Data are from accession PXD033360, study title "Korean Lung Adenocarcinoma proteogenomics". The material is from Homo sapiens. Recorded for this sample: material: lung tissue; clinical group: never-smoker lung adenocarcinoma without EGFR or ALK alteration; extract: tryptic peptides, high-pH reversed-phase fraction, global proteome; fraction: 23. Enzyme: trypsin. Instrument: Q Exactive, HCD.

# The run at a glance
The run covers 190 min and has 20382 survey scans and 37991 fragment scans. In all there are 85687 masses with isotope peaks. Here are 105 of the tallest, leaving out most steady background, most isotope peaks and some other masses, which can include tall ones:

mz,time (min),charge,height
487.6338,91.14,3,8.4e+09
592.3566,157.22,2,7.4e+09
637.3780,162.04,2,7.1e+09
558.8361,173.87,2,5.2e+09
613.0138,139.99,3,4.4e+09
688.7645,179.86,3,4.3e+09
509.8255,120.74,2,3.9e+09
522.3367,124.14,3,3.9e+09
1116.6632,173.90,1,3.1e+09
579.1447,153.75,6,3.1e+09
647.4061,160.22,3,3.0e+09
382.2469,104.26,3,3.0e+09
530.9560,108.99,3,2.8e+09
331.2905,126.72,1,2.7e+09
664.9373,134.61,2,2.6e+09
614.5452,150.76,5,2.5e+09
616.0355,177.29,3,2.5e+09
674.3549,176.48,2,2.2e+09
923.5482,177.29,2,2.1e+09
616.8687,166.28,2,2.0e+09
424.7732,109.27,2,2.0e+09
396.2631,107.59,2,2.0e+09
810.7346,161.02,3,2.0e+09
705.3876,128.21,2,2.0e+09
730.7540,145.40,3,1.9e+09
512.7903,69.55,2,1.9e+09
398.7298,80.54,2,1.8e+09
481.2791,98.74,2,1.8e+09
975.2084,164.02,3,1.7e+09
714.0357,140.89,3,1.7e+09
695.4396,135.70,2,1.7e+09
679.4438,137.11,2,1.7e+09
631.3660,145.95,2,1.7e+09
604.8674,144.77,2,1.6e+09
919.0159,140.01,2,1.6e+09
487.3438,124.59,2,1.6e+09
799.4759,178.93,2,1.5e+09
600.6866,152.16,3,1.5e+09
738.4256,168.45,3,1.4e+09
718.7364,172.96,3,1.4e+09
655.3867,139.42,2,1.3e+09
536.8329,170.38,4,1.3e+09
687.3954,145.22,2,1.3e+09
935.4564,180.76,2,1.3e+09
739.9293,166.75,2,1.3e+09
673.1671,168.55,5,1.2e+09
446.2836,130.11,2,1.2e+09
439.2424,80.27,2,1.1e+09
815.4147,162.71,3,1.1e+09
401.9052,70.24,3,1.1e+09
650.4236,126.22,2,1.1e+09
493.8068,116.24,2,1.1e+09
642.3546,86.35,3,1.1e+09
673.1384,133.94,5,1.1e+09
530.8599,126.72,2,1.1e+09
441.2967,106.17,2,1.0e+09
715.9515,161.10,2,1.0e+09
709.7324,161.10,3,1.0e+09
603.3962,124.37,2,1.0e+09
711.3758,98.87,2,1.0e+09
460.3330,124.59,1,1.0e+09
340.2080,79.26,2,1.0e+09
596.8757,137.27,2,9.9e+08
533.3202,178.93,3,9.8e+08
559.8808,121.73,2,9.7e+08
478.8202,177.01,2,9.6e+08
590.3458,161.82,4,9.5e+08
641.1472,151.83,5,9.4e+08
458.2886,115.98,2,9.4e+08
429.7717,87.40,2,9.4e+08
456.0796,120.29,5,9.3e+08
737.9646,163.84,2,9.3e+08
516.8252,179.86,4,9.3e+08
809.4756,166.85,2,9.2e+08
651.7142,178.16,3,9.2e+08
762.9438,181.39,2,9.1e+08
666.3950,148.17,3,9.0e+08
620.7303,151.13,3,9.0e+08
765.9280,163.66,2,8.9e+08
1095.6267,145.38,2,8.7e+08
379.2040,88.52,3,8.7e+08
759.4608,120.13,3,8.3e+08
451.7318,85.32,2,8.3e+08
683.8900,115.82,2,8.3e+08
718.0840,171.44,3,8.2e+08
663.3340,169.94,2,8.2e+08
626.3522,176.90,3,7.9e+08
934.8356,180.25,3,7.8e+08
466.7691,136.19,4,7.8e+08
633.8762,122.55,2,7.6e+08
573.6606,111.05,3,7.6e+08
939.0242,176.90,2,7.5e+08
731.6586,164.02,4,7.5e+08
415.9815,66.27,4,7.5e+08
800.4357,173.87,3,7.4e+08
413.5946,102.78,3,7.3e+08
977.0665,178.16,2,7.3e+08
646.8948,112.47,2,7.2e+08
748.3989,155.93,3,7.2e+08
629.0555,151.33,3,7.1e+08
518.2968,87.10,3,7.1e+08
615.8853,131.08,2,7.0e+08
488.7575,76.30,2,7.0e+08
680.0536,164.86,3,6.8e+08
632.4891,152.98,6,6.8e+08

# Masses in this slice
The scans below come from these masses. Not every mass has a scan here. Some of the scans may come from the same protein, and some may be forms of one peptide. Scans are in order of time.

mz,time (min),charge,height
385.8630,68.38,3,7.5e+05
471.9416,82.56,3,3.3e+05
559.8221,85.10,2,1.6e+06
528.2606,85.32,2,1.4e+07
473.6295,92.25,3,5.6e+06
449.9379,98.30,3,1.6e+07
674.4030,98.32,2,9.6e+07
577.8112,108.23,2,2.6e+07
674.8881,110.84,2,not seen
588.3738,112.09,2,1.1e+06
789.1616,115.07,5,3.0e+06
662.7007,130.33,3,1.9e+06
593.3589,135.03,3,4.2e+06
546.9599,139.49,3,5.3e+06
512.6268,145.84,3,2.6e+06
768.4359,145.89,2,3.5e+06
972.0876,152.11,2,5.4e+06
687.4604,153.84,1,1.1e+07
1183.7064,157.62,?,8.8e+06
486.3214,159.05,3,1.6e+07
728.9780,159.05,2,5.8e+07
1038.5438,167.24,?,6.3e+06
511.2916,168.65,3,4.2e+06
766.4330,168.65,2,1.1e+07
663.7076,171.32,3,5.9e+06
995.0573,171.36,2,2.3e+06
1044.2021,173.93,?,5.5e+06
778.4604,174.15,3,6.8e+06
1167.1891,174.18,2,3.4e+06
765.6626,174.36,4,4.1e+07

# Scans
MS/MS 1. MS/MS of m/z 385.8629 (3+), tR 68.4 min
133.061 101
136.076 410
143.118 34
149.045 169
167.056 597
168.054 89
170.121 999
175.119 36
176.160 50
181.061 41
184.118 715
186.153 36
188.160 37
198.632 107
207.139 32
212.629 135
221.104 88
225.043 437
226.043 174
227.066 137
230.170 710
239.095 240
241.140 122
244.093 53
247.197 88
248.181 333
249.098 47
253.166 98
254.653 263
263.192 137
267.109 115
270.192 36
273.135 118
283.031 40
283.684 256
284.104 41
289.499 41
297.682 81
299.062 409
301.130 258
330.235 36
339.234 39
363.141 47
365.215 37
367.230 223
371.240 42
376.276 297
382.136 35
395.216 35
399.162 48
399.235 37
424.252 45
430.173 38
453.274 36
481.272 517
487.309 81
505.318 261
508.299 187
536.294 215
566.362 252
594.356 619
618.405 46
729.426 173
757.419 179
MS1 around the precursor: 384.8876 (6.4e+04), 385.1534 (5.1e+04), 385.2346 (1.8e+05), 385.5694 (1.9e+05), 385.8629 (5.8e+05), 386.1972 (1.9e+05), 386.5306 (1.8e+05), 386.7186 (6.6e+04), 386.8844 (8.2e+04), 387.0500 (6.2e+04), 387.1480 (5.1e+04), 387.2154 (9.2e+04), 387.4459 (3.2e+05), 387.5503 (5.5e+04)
Proposed sequence: [TMT6plex]-HGGLYHEN
P(correct): 90%
Source protein: Complement factor H (CFH, P08603)
Peak labels:
mz,ion
133.06,y1
136.08,Imm-Y
184.12,b1++
212.63,b2++
230.17,whole tag
241.14,b3++
244.09,y2-H2O
297.68,b4++
339.23,a1
367.23,b1
382.14,y3-NH3
399.16,y3
424.25,b2
430.17,YHE internal
453.27,a3
481.27,b3
566.36,a4
594.36,b4
729.43,a5
757.42,b5

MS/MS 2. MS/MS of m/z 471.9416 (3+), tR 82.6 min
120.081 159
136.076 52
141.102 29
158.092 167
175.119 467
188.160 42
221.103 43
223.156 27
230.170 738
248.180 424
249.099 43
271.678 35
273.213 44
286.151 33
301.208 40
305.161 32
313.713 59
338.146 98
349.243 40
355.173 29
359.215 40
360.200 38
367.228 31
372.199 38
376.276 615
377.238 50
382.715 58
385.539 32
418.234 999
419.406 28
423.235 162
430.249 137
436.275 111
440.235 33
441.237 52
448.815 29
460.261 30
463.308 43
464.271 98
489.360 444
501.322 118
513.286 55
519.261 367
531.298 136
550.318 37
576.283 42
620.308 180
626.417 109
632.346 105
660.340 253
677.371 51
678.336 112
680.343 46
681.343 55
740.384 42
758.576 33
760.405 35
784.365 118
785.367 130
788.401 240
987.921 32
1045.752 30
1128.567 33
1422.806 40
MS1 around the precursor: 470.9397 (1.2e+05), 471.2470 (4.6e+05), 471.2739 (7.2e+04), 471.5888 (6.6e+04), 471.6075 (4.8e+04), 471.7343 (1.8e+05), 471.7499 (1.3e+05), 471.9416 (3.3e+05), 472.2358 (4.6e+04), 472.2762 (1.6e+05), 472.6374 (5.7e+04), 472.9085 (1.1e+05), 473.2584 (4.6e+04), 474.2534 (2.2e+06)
Proposed sequence: [TMT6plex]-AETEQHIK[TMT6plex]
P(correct): 99%
Source protein: Arf-GAP with Rho-GAP domain, ANK repeat and PH domain-containing protein 1 (ARAP1, Q96P48)
Peak labels:
mz,ion
230.17,whole tag
273.21,a1
301.21,b1
313.71,y3++
376.28,y1
430.25,b2
489.36,y2
513.29,b3-H2O
531.30,b3
626.42,y3
632.35,a4
660.34,b4
760.41,a5
788.40,b5

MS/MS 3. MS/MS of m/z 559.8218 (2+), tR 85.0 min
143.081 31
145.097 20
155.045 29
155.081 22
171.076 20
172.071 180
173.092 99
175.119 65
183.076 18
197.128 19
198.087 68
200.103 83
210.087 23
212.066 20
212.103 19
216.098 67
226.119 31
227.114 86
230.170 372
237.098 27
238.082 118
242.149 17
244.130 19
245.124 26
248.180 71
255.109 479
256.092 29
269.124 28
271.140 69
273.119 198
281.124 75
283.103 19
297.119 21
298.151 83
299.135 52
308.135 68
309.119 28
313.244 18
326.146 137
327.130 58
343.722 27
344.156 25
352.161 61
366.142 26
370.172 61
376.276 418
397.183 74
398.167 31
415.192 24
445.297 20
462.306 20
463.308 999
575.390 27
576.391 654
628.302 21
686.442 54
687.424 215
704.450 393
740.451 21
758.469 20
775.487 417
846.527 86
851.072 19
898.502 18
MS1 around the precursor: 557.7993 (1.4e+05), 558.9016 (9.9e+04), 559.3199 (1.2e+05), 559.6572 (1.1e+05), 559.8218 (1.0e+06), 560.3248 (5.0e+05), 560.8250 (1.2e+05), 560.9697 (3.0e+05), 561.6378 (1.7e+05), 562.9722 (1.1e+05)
Proposed sequence: GNTAAQLSK[TMT6plex]
P(correct): 99%
Source protein: Leukocyte elastase inhibitor (SERPINB1, P30740)
Peak labels:
mz,ion
143.08,AA internal
145.10,TA-CO internal
155.05,b2-NH3
155.08,TA-H2O internal
172.07,b2
173.09,TA internal
198.09,NT-H2O internal
200.10,AQ internal
216.10,NT internal
226.12,TAA-H2O internal
230.17,whole tag
242.15,QL internal
244.13,TAA internal
245.12,a3
255.11,b3-H2O
256.09,b3-NH3
271.14,AAQ internal
273.12,b3
326.15,b4-H2O
327.13,b4-NH3
343.72,y4-H2O++
344.16,b4
376.28,y1
397.18,b5-H2O
398.17,b5-NH3
415.19,b5
445.30,y2-H2O
463.31,y2
576.39,y3
686.44,y4-H2O
687.42,y4-NH3
704.45,y4
775.49,y5
846.53,y6

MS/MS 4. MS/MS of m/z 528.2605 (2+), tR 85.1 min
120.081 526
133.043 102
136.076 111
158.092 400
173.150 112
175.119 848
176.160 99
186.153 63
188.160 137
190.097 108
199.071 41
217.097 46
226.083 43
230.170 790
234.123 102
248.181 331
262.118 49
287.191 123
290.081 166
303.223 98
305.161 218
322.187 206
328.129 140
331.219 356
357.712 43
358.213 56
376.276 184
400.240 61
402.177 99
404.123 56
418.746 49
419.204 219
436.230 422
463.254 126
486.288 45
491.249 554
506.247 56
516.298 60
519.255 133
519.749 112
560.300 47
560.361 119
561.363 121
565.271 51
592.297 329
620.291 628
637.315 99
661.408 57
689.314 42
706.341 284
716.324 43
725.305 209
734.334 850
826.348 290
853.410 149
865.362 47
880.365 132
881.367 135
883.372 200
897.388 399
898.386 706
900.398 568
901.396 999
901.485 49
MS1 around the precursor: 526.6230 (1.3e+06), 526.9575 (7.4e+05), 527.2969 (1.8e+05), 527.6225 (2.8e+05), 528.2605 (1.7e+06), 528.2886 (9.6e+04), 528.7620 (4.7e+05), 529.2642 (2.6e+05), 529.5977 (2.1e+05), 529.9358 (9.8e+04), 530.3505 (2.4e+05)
Proposed sequence: [TMT6plex]-TC[Carbamidomethyl]EGGFR
P(correct): 90%
Source protein: Complement factor H (CFH, P08603)
Peak labels:
mz,ion
120.08,Imm-F
133.04,Imm-C(cam)
158.09,y1-NH3
175.12,y1
230.17,whole tag
262.12,GGF internal
290.08,C[Carbamidomethyl]E internal
303.22,a1
305.16,y2-NH3
322.19,y2
331.22,b1
404.12,C[Carbamidomethyl]EGG internal
419.20,y4-NH3
436.23,y4
463.25,a2
491.25,b2
519.26,p-H2O++
519.75,p-NH3++
565.27,y5
592.30,a3
620.29,b3
706.34,a5
716.32,b5-H2O
725.31,y6
734.33,b5

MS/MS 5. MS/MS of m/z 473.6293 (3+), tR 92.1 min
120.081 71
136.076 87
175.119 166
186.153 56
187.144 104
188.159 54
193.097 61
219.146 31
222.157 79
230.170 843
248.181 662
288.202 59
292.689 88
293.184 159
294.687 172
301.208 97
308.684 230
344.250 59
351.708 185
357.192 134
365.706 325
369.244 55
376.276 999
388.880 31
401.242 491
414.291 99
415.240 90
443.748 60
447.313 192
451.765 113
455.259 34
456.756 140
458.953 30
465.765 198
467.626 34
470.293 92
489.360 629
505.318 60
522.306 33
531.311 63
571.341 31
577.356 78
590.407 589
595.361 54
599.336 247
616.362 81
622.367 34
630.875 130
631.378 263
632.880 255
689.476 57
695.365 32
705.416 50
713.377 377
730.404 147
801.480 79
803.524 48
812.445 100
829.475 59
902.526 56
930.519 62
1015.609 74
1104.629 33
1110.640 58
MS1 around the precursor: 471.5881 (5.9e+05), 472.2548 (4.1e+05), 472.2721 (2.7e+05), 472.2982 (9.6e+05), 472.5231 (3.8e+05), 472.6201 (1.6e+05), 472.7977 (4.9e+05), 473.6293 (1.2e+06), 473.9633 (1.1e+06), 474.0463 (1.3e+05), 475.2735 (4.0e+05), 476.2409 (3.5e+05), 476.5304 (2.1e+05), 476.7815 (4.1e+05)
Proposed sequence: [TMT6plex]-RTENVTLK[TMT6plex]
P(correct): 99%
Source protein: Tripartite motif-containing protein 5 (TRIM5, Q9C035)
Peak labels:
mz,ion
230.17,whole tag
308.68,b3++
357.19,b4-NH3++
365.71,b4++
376.28,y1
415.24,b5++
456.76,b6-H2O++
465.77,b6++
467.63,p-H2O+++
470.29,b2-NH3
489.36,y2
522.31,b7++
590.41,y3
599.34,b3-NH3
616.36,b3
689.48,y4
713.38,b4-NH3
730.40,b4
801.48,a5
803.52,y5
812.45,b5-NH3
829.48,b5
902.53,a6
930.52,b6

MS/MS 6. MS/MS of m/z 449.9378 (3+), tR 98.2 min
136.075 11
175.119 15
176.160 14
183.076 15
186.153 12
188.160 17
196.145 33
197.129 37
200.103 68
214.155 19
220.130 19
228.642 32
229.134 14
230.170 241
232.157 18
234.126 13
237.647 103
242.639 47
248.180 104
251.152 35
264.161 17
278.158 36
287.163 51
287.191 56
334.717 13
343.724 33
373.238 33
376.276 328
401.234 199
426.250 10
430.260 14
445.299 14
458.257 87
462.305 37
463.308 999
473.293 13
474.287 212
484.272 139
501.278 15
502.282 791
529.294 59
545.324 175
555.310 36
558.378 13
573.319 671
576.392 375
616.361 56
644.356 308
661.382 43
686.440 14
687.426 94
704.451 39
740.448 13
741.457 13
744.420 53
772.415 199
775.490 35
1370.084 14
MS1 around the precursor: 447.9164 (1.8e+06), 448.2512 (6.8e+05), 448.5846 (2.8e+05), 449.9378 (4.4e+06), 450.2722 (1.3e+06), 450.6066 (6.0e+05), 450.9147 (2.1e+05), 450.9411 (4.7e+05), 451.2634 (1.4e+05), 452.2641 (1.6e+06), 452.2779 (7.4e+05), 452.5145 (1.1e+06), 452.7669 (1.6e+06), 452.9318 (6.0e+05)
Relative to scan 3, the neutral mass is about 229.16 Da heavier. Shared peaks include that scan's y1, y2, y3, y4 and y5. Shifted by that mass: scan 3's b2 to 401.23, b3 to 502.28, b4 to 573.32, b5 to 644.36.
Proposed sequence: [TMT6plex]-GNTAAQLSK[TMT6plex]
P(correct): 99%
Source protein: Leukocyte elastase inhibitor (SERPINB1, P30740)
Peak labels:
mz,ion
200.10,AQ internal
230.17,whole tag
232.16,y2++
287.19,b1
343.72,y4-H2O++
373.24,a2
376.28,y1
401.23,b2
445.30,y2-H2O
463.31,y2
474.29,y7++
484.27,b3-H2O
502.28,b3
545.32,a4
555.31,b4-H2O
558.38,y3-H2O
573.32,b4
576.39,y3
616.36,a5
644.36,b5
686.44,y4-H2O
687.43,y4-NH3
704.45,y4
744.42,a6
772.42,b6
775.49,y5

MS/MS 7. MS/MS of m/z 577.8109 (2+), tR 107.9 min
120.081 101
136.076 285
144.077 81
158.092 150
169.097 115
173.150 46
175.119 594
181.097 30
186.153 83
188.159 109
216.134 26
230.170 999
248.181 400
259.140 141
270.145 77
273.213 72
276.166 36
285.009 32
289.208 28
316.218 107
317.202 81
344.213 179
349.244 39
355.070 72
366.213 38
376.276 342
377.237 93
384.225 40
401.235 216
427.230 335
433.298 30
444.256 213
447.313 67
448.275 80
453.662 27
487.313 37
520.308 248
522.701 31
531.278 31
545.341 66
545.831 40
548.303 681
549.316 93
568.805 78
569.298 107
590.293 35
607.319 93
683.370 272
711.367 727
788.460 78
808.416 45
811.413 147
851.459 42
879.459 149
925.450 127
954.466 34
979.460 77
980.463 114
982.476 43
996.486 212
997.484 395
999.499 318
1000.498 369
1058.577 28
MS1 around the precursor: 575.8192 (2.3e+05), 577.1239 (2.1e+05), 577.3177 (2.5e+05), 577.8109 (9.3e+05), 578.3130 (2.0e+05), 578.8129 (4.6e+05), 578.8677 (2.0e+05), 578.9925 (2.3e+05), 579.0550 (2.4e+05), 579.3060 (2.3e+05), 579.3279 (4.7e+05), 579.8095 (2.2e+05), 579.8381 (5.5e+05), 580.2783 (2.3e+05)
Proposed sequence: [TMT6plex]-NGFYPATR
P(correct): 99%
Source protein: Complement factor H (CFH, P08603)
Peak labels:
mz,ion
120.08,Imm-F
136.08,Imm-Y
158.09,y1-NH3
169.10,PA internal
175.12,y1
230.17,whole tag
259.14,y2-NH3
270.15,PAT internal
276.17,y2
316.22,a1
344.21,b1
401.24,b2
427.23,y4-NH3
444.26,y4
520.31,a3
531.28,b3-NH3
548.30,b3
568.81,p-H2O++
569.30,p-NH3++
590.29,y5-NH3
607.32,y5
683.37,a4
711.37,b4
808.42,b5
811.41,y7
851.46,a6
879.46,b6

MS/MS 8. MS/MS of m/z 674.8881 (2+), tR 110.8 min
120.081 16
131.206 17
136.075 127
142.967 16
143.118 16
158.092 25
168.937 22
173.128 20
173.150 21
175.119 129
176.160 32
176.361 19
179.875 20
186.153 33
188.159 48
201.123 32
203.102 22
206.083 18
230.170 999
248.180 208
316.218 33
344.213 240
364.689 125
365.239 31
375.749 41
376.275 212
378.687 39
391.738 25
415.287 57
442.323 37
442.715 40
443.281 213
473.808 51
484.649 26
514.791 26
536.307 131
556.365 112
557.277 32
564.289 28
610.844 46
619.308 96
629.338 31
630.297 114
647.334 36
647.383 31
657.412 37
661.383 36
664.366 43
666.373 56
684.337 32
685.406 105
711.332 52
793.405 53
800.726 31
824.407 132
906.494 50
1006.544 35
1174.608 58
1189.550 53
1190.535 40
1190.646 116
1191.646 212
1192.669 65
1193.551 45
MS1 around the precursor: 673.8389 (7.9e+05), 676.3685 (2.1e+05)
Proposed sequence: [TMT6plex]-NVLEQC[Carbamidomethyl]K[TMT6plex]
P(correct): 99%
Source protein: SH3 domain and tetratricopeptide repeat-containing protein 1 (SH3TC1, Q8TE82)
Peak labels:
mz,ion
230.17,whole tag
316.22,a1
344.21,b1
376.28,y1
415.29,a2
443.28,b2
536.31,y2
556.37,b3
647.33,y3-NH3
657.41,a4
664.37,y3
666.37,p-NH3++
685.41,b4
793.41,y4
906.49,y5

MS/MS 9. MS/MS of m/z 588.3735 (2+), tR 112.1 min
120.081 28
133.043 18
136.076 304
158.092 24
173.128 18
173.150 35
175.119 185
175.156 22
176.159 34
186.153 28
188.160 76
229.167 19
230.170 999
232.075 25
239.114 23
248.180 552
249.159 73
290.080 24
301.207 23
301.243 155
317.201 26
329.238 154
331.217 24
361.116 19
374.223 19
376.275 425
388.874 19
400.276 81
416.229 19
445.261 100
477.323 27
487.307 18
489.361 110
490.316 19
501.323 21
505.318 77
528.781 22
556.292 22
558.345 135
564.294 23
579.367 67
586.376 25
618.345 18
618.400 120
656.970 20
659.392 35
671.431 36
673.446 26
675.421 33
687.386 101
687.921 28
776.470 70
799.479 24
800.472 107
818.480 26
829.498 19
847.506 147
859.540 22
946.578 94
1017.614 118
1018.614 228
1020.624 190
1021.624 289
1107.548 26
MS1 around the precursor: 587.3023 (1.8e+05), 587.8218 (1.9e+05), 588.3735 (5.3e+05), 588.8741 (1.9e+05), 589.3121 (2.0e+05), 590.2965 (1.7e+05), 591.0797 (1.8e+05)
Proposed sequence: [TMT6plex]-VATGELK[TMT6plex]
P(correct): 75%
Also possible: [TMT6plex]-VASALEK[TMT6plex] (confidence 25%)
More than one peptide fits the precursor and some of the fragments.
Source protein: Histone deacetylase 4 (HDAC4, P56524), if the peptide is right
Peak labels, assuming the first:
mz,ion
230.17,whole tag
301.24,a1
329.24,b1
376.28,y1
400.28,b2
489.36,y2
501.32,b3
558.35,b4
579.37,p-H2O++
618.40,y3
659.39,a5
675.42,y4
687.39,b5
776.47,y5
800.47,b6
829.50,y6-H2O
847.51,y6

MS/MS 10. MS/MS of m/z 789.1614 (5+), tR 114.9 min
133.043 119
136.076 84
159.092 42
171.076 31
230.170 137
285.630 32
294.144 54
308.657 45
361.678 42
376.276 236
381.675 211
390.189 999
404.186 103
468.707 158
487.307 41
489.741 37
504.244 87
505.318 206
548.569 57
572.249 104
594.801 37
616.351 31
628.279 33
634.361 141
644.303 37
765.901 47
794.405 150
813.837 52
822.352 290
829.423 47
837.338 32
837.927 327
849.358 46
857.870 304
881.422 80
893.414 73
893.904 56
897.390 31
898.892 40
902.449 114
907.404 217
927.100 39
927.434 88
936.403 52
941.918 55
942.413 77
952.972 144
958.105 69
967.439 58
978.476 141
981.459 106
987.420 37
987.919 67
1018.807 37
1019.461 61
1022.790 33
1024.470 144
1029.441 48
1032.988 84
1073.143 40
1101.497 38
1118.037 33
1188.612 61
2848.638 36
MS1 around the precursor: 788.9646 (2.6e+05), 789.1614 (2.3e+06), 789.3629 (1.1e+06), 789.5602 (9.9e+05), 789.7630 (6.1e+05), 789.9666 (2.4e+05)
Proposed sequence: [TMT6plex]-C[Carbamidomethyl]NM[Oxidation]GYEYSERGDAVC[Carbamidomethyl]TESGWRPLPSC[Carbamidomethyl]EEK[TMT6plex]
P(correct): 99%
Source protein: Complement factor H (CFH, P08603)
Peak labels:
mz,ion
133.04,Imm-C(cam)
136.08,Imm-Y
159.09,Imm-W
230.17,whole tag
376.28,y1
487.31,y2-H2O
489.74,y6++
504.24,b2
505.32,y2
616.35,y3-H2O
634.36,y3
644.30,b4-CH4SO
765.90,y10++
837.93,y12++
881.42,y5
902.45,y13++
927.10,y22+++
927.43,y22+++ M+1
936.40,b6-CH4SO
952.97,y14++
978.48,y6
981.46,y23+++
1024.47,y24+++
1032.99,y15++
1118.04,y17++
1188.61,y8

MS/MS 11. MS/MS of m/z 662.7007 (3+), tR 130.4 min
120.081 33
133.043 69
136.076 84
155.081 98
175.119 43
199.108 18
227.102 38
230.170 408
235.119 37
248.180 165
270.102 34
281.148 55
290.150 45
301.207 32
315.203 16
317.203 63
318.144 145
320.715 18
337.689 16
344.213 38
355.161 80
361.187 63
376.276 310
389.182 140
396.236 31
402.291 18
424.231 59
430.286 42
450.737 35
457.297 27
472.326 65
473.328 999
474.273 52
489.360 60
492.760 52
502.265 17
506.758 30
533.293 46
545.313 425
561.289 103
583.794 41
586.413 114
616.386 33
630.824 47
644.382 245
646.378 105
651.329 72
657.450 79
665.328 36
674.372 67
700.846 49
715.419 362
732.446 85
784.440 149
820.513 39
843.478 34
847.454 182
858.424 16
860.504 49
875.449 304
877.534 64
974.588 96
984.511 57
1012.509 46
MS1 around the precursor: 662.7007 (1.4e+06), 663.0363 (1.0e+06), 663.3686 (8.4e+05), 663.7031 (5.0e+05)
Proposed sequence: [TMT6plex]-SIDVAC[Carbamidomethyl]HPGYALPK[TMT6plex]
P(correct): 99%
Source protein: Complement factor H (CFH, P08603)
Peak labels:
mz,ion
133.04,Imm-C(cam)
136.08,Imm-Y
155.08,PG internal
230.17,whole tag
235.12,HP internal
317.20,b1
318.14,PGY internal
320.72,y4-NH3++
376.28,y1
389.18,PGYA internal
402.29,a2
430.29,b2
473.33,y2
502.27,PGYAL internal
506.76,b7++
545.31,b3
583.79,b9++
586.41,y3
616.39,a4
644.38,b4
657.45,y4
665.33,b10++
700.85,b11++
715.42,b5
820.51,y5
847.45,a6
860.50,y6-NH3
875.45,b6
877.53,y6
974.59,y7
984.51,a7
1012.51,b7

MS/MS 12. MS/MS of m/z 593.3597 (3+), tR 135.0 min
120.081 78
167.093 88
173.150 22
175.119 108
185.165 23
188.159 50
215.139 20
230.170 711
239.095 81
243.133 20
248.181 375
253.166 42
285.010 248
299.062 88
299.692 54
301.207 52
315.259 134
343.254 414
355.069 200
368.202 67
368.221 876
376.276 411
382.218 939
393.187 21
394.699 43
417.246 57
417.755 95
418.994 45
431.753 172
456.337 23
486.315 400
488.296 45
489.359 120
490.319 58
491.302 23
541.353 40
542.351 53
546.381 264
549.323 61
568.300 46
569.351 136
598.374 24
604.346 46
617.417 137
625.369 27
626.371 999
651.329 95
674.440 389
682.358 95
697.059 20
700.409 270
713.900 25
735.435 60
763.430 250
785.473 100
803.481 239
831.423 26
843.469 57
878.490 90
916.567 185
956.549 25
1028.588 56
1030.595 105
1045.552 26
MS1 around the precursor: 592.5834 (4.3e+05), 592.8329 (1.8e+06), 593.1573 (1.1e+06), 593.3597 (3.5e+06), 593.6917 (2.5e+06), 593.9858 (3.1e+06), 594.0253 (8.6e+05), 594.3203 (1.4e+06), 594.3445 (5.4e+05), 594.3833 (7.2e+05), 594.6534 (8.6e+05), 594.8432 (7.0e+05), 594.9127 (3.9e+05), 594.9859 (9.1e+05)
Proposed sequence: [TMT6plex]-LPEGHVLEGAGLK[TMT6plex]
P(correct): 99%
Source protein: Protein AHNAK2 (AHNAK2, Q8IVF2)
Peak labels:
mz,ion
215.14,LE-CO internal
230.17,whole tag
243.13,LE internal
315.26,a1
343.25,b1
376.28,y1
382.22,b5++
431.75,b6++
488.30,b7++
489.36,y2
541.35,a3
546.38,y3
569.35,b3
598.37,a4
617.42,y4
626.37,b4
674.44,y5
735.44,a5
763.43,b5
785.47,y6-H2O
803.48,y6
916.57,y7

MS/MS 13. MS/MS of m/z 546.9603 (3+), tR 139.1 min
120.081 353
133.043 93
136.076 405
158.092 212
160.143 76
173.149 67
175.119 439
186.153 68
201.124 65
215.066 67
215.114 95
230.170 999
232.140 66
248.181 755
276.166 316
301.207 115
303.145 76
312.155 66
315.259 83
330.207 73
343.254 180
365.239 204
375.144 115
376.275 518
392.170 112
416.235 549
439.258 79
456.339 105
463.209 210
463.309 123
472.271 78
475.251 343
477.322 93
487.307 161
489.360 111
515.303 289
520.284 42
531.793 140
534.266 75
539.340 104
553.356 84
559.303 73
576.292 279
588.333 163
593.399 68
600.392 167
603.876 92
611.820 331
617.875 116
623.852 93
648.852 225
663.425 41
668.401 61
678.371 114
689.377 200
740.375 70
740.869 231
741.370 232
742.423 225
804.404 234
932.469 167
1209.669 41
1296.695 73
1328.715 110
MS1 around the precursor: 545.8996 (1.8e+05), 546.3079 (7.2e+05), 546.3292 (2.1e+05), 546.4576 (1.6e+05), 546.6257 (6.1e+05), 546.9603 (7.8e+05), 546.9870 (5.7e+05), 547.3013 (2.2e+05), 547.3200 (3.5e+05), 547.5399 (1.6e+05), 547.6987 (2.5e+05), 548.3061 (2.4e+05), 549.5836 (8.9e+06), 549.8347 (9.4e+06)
Proposed sequence: [TMT6plex]-ADVYRDILAC[Carbamidomethyl]GR isolated at M+1
P(correct): 99%
Source protein: Tight junction protein 2 (TJP2, Q9UDY2)
Peak labels:
mz,ion
133.04,Imm-C(cam)
136.08,Imm-Y
158.09,y1-NH3
175.12,y1
215.11,y2-NH3
230.17,whole tag
232.14,y2
301.21,b1
375.14,y3-NH3
392.17,y3
416.24,b2
463.21,y4
475.25,b6++
487.31,a3
515.30,b3
531.79,b7++
534.27,DVYR internal
576.29,y5
588.33,b8++
611.82,y10++
623.85,b9++
678.37,b4
689.38,y6
804.40,y7
932.47,b6-NH3

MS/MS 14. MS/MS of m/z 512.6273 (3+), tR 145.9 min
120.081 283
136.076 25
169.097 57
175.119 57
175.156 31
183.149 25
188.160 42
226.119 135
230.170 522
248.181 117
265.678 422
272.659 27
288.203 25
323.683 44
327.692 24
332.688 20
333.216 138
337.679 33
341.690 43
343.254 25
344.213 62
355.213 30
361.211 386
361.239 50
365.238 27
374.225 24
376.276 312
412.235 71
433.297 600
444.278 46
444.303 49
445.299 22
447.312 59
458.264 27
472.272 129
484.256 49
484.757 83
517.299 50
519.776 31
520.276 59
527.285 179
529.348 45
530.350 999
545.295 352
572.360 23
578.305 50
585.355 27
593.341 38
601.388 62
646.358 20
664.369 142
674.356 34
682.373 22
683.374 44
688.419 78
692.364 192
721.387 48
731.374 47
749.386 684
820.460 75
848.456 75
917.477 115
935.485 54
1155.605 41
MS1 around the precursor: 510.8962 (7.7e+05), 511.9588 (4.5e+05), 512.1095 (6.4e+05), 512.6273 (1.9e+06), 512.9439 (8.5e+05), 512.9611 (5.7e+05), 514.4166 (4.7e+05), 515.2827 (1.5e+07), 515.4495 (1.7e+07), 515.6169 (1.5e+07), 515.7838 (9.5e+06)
Proposed sequence: [TMT6plex]-MPSFGVSAPGK[TMT6plex]
P(correct): 99%
Source protein: Protein AHNAK2 (AHNAK2, Q8IVF2)
Peak labels:
mz,ion
120.08,Imm-F
169.10,AP internal
226.12,APG internal
230.17,whole tag
265.68,y3++
333.22,a1
361.21,b1
376.28,y1
433.30,y2
458.26,b2
517.30,a3
527.29,b3-H2O
530.35,y3
545.30,b3
601.39,y4
664.37,a4
674.36,b4-H2O
688.42,y5
692.36,b4
721.39,a5
731.37,b5-H2O
749.39,b5
820.46,a6
848.46,b6
917.48,b7-H2O
935.49,b7

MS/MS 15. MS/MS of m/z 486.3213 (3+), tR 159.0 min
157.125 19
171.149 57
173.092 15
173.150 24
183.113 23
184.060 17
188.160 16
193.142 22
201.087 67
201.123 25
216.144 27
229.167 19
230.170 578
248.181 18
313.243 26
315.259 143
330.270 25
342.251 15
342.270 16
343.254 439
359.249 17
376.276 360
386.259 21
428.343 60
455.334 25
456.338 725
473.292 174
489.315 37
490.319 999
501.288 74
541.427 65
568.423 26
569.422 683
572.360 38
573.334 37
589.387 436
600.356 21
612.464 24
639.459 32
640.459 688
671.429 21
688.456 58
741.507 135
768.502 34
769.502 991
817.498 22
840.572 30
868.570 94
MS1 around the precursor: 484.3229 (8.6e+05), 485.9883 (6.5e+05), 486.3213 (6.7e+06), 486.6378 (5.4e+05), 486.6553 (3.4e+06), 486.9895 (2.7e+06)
Proposed sequence: [TMT6plex]-IIIAEVVNK[TMT6plex]
P(correct): 99%
Source protein: Unconventional myosin-Ib (MYO1B, O43795)
Peak labels:
mz,ion
173.09,AE-CO internal
201.09,AE internal
230.17,whole tag
315.26,a1
343.25,b1
359.25,y1-NH3
376.28,y1
428.34,a2
456.34,b2
473.29,y2-NH3
490.32,y2
541.43,a3
569.42,b3
572.36,y3-NH3
589.39,y3
612.46,a4
640.46,b4
671.43,y4-NH3
688.46,y4
741.51,a5
769.50,b5
817.50,y5
840.57,a6
868.57,b6

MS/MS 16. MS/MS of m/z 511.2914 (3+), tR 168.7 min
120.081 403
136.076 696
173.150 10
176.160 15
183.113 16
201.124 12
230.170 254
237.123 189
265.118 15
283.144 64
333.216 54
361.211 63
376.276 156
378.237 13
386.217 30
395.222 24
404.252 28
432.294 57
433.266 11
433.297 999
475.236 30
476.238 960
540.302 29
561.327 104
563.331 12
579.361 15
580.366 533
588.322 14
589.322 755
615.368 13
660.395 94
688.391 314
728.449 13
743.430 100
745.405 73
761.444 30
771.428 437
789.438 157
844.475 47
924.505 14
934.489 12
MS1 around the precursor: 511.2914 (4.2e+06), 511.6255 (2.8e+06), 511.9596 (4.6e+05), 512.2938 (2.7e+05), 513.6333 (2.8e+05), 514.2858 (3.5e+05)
Proposed sequence: [TMT6plex]-MDLVTYFGK[TMT6plex]
P(correct): 99%
Source protein: 2',3'-cyclic-nucleotide 3'-phosphodiesterase (CNP, P09543)
Peak labels:
mz,ion
120.08,Imm-F
136.08,Imm-Y
183.11,VT-H2O internal
201.12,VT internal
230.17,whole tag
237.12,TY-CO internal
265.12,TY internal
333.22,a1
361.21,b1
376.28,y1
433.30,y2
476.24,b2
561.33,a3
580.37,y3
589.32,b3
660.40,a4
688.39,b4
743.43,y4
761.44,a5
771.43,b5-H2O
789.44,b5
844.48,y5
934.49,b6-H2O

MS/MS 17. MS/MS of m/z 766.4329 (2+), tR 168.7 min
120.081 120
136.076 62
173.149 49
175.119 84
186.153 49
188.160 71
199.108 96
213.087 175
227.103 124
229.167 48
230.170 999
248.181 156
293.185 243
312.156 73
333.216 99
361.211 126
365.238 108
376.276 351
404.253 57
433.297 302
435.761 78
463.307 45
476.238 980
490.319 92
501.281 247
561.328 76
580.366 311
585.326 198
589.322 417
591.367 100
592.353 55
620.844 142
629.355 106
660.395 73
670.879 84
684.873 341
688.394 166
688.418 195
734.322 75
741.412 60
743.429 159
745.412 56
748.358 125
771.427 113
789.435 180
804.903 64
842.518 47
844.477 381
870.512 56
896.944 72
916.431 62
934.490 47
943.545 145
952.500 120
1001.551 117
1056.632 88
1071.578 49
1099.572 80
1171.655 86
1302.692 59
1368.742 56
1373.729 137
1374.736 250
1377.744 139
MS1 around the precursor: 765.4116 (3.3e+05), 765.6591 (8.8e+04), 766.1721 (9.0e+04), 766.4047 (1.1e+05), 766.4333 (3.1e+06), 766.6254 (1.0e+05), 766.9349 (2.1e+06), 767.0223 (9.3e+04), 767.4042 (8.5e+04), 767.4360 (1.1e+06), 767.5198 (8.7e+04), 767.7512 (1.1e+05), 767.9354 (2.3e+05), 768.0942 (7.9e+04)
Same neutral mass as scan 16, in a different charge state and at about the same time. Shared peaks include that scan's b3, b4, b5, y1, y2, y3, y4 and y5.
Proposed sequence: [TMT6plex]-MDLVTYFGK[TMT6plex]
P(correct): 99%
Source protein: 2',3'-cyclic-nucleotide 3'-phosphodiesterase (CNP, P09543)
Peak labels:
mz,ion
120.08,Imm-F
136.08,Imm-Y
230.17,whole tag
333.22,a1
361.21,b1
376.28,y1
433.30,y2
476.24,b2
561.33,a3
580.37,y3
589.32,b3
660.40,a4
688.39,b4
743.43,y4
771.43,b5-H2O
789.44,b5
844.48,y5
934.49,b6-H2O
943.55,y6
952.50,b6
1056.63,y7
1071.58,a7
1099.57,b7
1171.66,y8

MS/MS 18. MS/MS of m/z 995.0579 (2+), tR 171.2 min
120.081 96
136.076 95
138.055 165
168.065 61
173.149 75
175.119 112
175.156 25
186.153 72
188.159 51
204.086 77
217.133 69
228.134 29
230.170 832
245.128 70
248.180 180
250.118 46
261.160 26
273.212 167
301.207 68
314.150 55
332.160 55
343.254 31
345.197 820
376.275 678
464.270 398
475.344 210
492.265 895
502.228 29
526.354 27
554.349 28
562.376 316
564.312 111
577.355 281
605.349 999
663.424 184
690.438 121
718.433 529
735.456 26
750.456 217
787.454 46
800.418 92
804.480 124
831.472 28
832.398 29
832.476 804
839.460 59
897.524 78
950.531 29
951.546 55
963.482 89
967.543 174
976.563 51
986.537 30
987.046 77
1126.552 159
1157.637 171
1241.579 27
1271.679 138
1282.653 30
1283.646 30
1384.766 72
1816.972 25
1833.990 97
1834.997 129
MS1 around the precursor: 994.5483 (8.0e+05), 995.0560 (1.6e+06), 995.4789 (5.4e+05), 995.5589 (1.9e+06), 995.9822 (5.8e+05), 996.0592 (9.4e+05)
Proposed sequence: [TMT6plex]-DFLLNYPFSTSVK[TMT6plex]
P(correct): 99%
Source protein: Serine protease 23 (PRSS23, O95084)
Peak labels:
mz,ion
120.08,Imm-F
136.08,Imm-Y
217.13,PF-CO internal
228.13,LN internal
230.17,whole tag
245.13,PF internal
261.16,FL internal
314.15,PFS-H2O internal
332.16,PFS internal
345.20,b1
376.28,y1
464.27,a2
475.34,y2
492.27,b2
562.38,y3
577.36,a3
605.35,b3
663.42,y4
690.44,a4
718.43,b4
750.46,y5
804.48,a5
832.48,b5
897.52,y6
976.56,y7-H2O
986.54,p-NH3++
1157.64,y8
1271.68,y9
1384.77,y10

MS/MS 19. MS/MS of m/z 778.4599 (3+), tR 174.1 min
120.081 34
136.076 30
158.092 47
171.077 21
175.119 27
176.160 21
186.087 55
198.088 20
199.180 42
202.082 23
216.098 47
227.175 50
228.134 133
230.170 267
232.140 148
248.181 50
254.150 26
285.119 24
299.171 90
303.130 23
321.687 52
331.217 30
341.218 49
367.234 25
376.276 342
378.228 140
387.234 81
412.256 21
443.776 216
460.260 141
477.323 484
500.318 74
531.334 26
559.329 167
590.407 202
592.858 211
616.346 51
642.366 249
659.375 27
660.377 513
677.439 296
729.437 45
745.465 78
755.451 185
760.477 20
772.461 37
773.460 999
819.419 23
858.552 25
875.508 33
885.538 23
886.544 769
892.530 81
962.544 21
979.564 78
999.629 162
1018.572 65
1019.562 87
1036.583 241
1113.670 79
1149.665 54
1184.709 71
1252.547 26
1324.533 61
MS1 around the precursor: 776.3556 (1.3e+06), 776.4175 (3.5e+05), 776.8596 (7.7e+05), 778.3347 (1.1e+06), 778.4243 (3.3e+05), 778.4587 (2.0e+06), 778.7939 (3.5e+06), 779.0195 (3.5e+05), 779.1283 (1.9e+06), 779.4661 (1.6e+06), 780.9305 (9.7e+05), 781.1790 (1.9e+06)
Proposed sequence: [TMT6plex]-TEVTIIINALGSNTSLTK[TMT6plex]
P(correct): 99%
Source protein: F-actin-uncapping protein LRRC16A (CARMIL1, Q5VZK9)
Peak labels:
mz,ion
158.09,NA-CO internal
186.09,NA internal
198.09,NT-H2O internal
199.18,II-CO internal
202.08,SN internal
216.10,NT internal
227.18,II internal
228.13,IN internal
230.17,whole tag
285.12,SNT-H2O internal
299.17,INA internal
303.13,SNT internal
331.22,b1
341.22,IIN internal
376.28,y1
412.26,IINA internal
460.26,b2
477.32,y2
531.33,a3
559.33,b3
590.41,y3
642.37,b4-H2O
660.38,b4
677.44,y4
745.47,a5
755.45,b5-H2O
760.48,y5-H2O
772.46,p-H2O+++
773.46,b5
858.55,a6
875.51,y6-NH3
886.54,b6
892.53,y6
962.54,y7-NH3
979.56,y7
999.63,b7
1018.57,y8-H2O
1019.56,y8-NH3
1036.58,y8
1113.67,b8
1149.67,y9
1184.71,b9

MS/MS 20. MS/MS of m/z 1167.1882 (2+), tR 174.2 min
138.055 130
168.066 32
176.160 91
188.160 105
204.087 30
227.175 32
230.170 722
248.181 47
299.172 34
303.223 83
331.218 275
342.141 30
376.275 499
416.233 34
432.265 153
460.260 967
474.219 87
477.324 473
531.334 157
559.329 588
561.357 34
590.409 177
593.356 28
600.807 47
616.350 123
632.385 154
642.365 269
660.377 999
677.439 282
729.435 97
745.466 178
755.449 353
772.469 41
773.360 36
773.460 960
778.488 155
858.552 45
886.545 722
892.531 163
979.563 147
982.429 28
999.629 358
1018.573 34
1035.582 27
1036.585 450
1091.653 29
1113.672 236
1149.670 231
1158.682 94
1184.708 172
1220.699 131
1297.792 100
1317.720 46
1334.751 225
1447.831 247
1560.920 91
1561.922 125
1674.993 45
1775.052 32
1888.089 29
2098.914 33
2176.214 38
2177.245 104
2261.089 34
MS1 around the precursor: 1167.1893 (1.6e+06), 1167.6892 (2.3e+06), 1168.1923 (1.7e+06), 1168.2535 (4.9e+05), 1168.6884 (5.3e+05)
The same neutral mass as scan 19, at another charge and at about the same time. Shared peaks include scan 19's y1, y2, y3, y4, y6, y7, y8 and y9.
Proposed sequence: [TMT6plex]-TEVTIIINALGSNTSLTK[TMT6plex]
P(correct): 99%
Source protein: F-actin-uncapping protein LRRC16A (CARMIL1, Q5VZK9)
Peak labels:
mz,ion
227.18,II internal
230.17,whole tag
299.17,INA internal
303.22,a1
331.22,b1
376.28,y1
432.27,a2
460.26,b2
477.32,y2
531.33,a3
559.33,b3
590.41,y3
632.39,a4
642.37,b4-H2O
660.38,b4
677.44,y4
745.47,a5
755.45,b5-H2O
773.46,b5
778.49,y5
858.55,a6
886.55,b6
892.53,y6
979.56,y7
999.63,b7
1018.57,y8-H2O
1036.59,y8
1113.67,b8
1149.67,y9
1158.68,p-NH3++
1184.71,b9
1220.70,y10
1297.79,b10
1317.72,y11-NH3
1334.75,y11
1447.83,y12
1560.92,y13
1561.92,y13 M+1
1775.05,y15

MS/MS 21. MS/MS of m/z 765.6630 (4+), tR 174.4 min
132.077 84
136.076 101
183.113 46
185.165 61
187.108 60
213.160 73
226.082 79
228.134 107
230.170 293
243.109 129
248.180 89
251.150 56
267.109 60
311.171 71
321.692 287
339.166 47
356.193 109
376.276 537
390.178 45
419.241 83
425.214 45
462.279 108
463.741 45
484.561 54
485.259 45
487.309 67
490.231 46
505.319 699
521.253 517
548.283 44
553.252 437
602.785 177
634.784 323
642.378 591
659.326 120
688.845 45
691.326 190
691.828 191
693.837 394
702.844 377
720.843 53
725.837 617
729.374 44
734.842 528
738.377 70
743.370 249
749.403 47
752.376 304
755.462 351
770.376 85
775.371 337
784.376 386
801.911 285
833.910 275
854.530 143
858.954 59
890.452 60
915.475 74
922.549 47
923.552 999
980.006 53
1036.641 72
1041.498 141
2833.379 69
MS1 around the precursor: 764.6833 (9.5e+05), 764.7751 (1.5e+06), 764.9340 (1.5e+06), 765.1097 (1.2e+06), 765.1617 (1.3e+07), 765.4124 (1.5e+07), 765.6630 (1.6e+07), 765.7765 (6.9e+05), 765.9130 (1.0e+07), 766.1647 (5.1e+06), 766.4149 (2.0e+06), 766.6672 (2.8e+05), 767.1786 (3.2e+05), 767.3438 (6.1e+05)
Proposed sequence: unassigned

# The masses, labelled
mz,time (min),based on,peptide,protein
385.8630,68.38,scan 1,[TMT6plex]-HGGLYHEN,CFH
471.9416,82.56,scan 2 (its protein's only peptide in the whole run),[TMT6plex]-AETEQHIK[TMT6plex],ARAP1 (rests on one peptide)
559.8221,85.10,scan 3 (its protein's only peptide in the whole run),GNTAAQLSK[TMT6plex],SERPINB1 (rests on one peptide)
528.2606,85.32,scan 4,[TMT6plex]-TC[Carbamidomethyl]EGGFR,CFH
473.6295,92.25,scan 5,[TMT6plex]-RTENVTLK[TMT6plex],TRIM5
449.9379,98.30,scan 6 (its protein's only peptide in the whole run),[TMT6plex]-GNTAAQLSK[TMT6plex],SERPINB1 (rests on one peptide)
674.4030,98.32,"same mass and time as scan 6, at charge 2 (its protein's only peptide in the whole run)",[TMT6plex]-GNTAAQLSK[TMT6plex],SERPINB1 (rests on one peptide)
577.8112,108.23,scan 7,[TMT6plex]-NGFYPATR,CFH
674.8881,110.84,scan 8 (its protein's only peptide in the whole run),[TMT6plex]-NVLEQC[Carbamidomethyl]K[TMT6plex],SH3TC1 (rests on one peptide)
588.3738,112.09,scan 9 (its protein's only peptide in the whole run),[TMT6plex]-VATGELK[TMT6plex] (uncertain),"HDAC4, if the peptide is right (rests on one peptide)"
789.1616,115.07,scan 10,[TMT6plex]-C[Carbamidomethyl]NM[Oxidation]GYEYSERGDAVC[Carbamidomethyl]TESGWRPLPSC[Carbamidomethyl]EEK[TMT6plex],CFH
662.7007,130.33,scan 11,[TMT6plex]-SIDVAC[Carbamidomethyl]HPGYALPK[TMT6plex],CFH
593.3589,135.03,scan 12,[TMT6plex]-LPEGHVLEGAGLK[TMT6plex],AHNAK2
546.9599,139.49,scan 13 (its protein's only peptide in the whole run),[TMT6plex]-ADVYRDILAC[Carbamidomethyl]GR isolated at M+1,TJP2 (rests on one peptide)
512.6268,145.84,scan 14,[TMT6plex]-MPSFGVSAPGK[TMT6plex],AHNAK2
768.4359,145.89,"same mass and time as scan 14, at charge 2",[TMT6plex]-MPSFGVSAPGK[TMT6plex],AHNAK2
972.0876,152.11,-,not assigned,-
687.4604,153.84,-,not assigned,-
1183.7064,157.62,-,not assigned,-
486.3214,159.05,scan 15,[TMT6plex]-IIIAEVVNK[TMT6plex],MYO1B
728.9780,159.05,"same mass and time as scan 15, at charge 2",[TMT6plex]-IIIAEVVNK[TMT6plex],MYO1B
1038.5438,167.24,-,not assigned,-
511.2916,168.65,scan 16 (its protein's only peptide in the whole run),[TMT6plex]-MDLVTYFGK[TMT6plex],CNP (rests on one peptide)
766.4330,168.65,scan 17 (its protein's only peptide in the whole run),[TMT6plex]-MDLVTYFGK[TMT6plex],CNP (rests on one peptide)
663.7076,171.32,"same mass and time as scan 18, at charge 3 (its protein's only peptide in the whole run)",[TMT6plex]-DFLLNYPFSTSVK[TMT6plex],PRSS23 (rests on one peptide)
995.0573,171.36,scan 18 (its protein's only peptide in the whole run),[TMT6plex]-DFLLNYPFSTSVK[TMT6plex],PRSS23 (rests on one peptide)
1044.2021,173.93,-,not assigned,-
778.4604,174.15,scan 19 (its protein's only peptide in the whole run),[TMT6plex]-TEVTIIINALGSNTSLTK[TMT6plex],CARMIL1 (rests on one peptide)
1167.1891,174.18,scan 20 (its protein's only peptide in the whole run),[TMT6plex]-TEVTIIINALGSNTSLTK[TMT6plex],CARMIL1 (rests on one peptide)
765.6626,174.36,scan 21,not assigned,-

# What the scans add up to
- Scans 1, 4, 7, 10 and 11: 5 peptides of Complement factor H (CFH, P08603). These scans cover residues 237-265, 296-303, 332-339, 411-424 and 900-906 of its 1231 residues.
- Scans 12 and 14: 2 peptides of Protein AHNAK2 (AHNAK2, Q8IVF2). These scans cover residues 840-850 and 3211-3223 of its 5795 residues.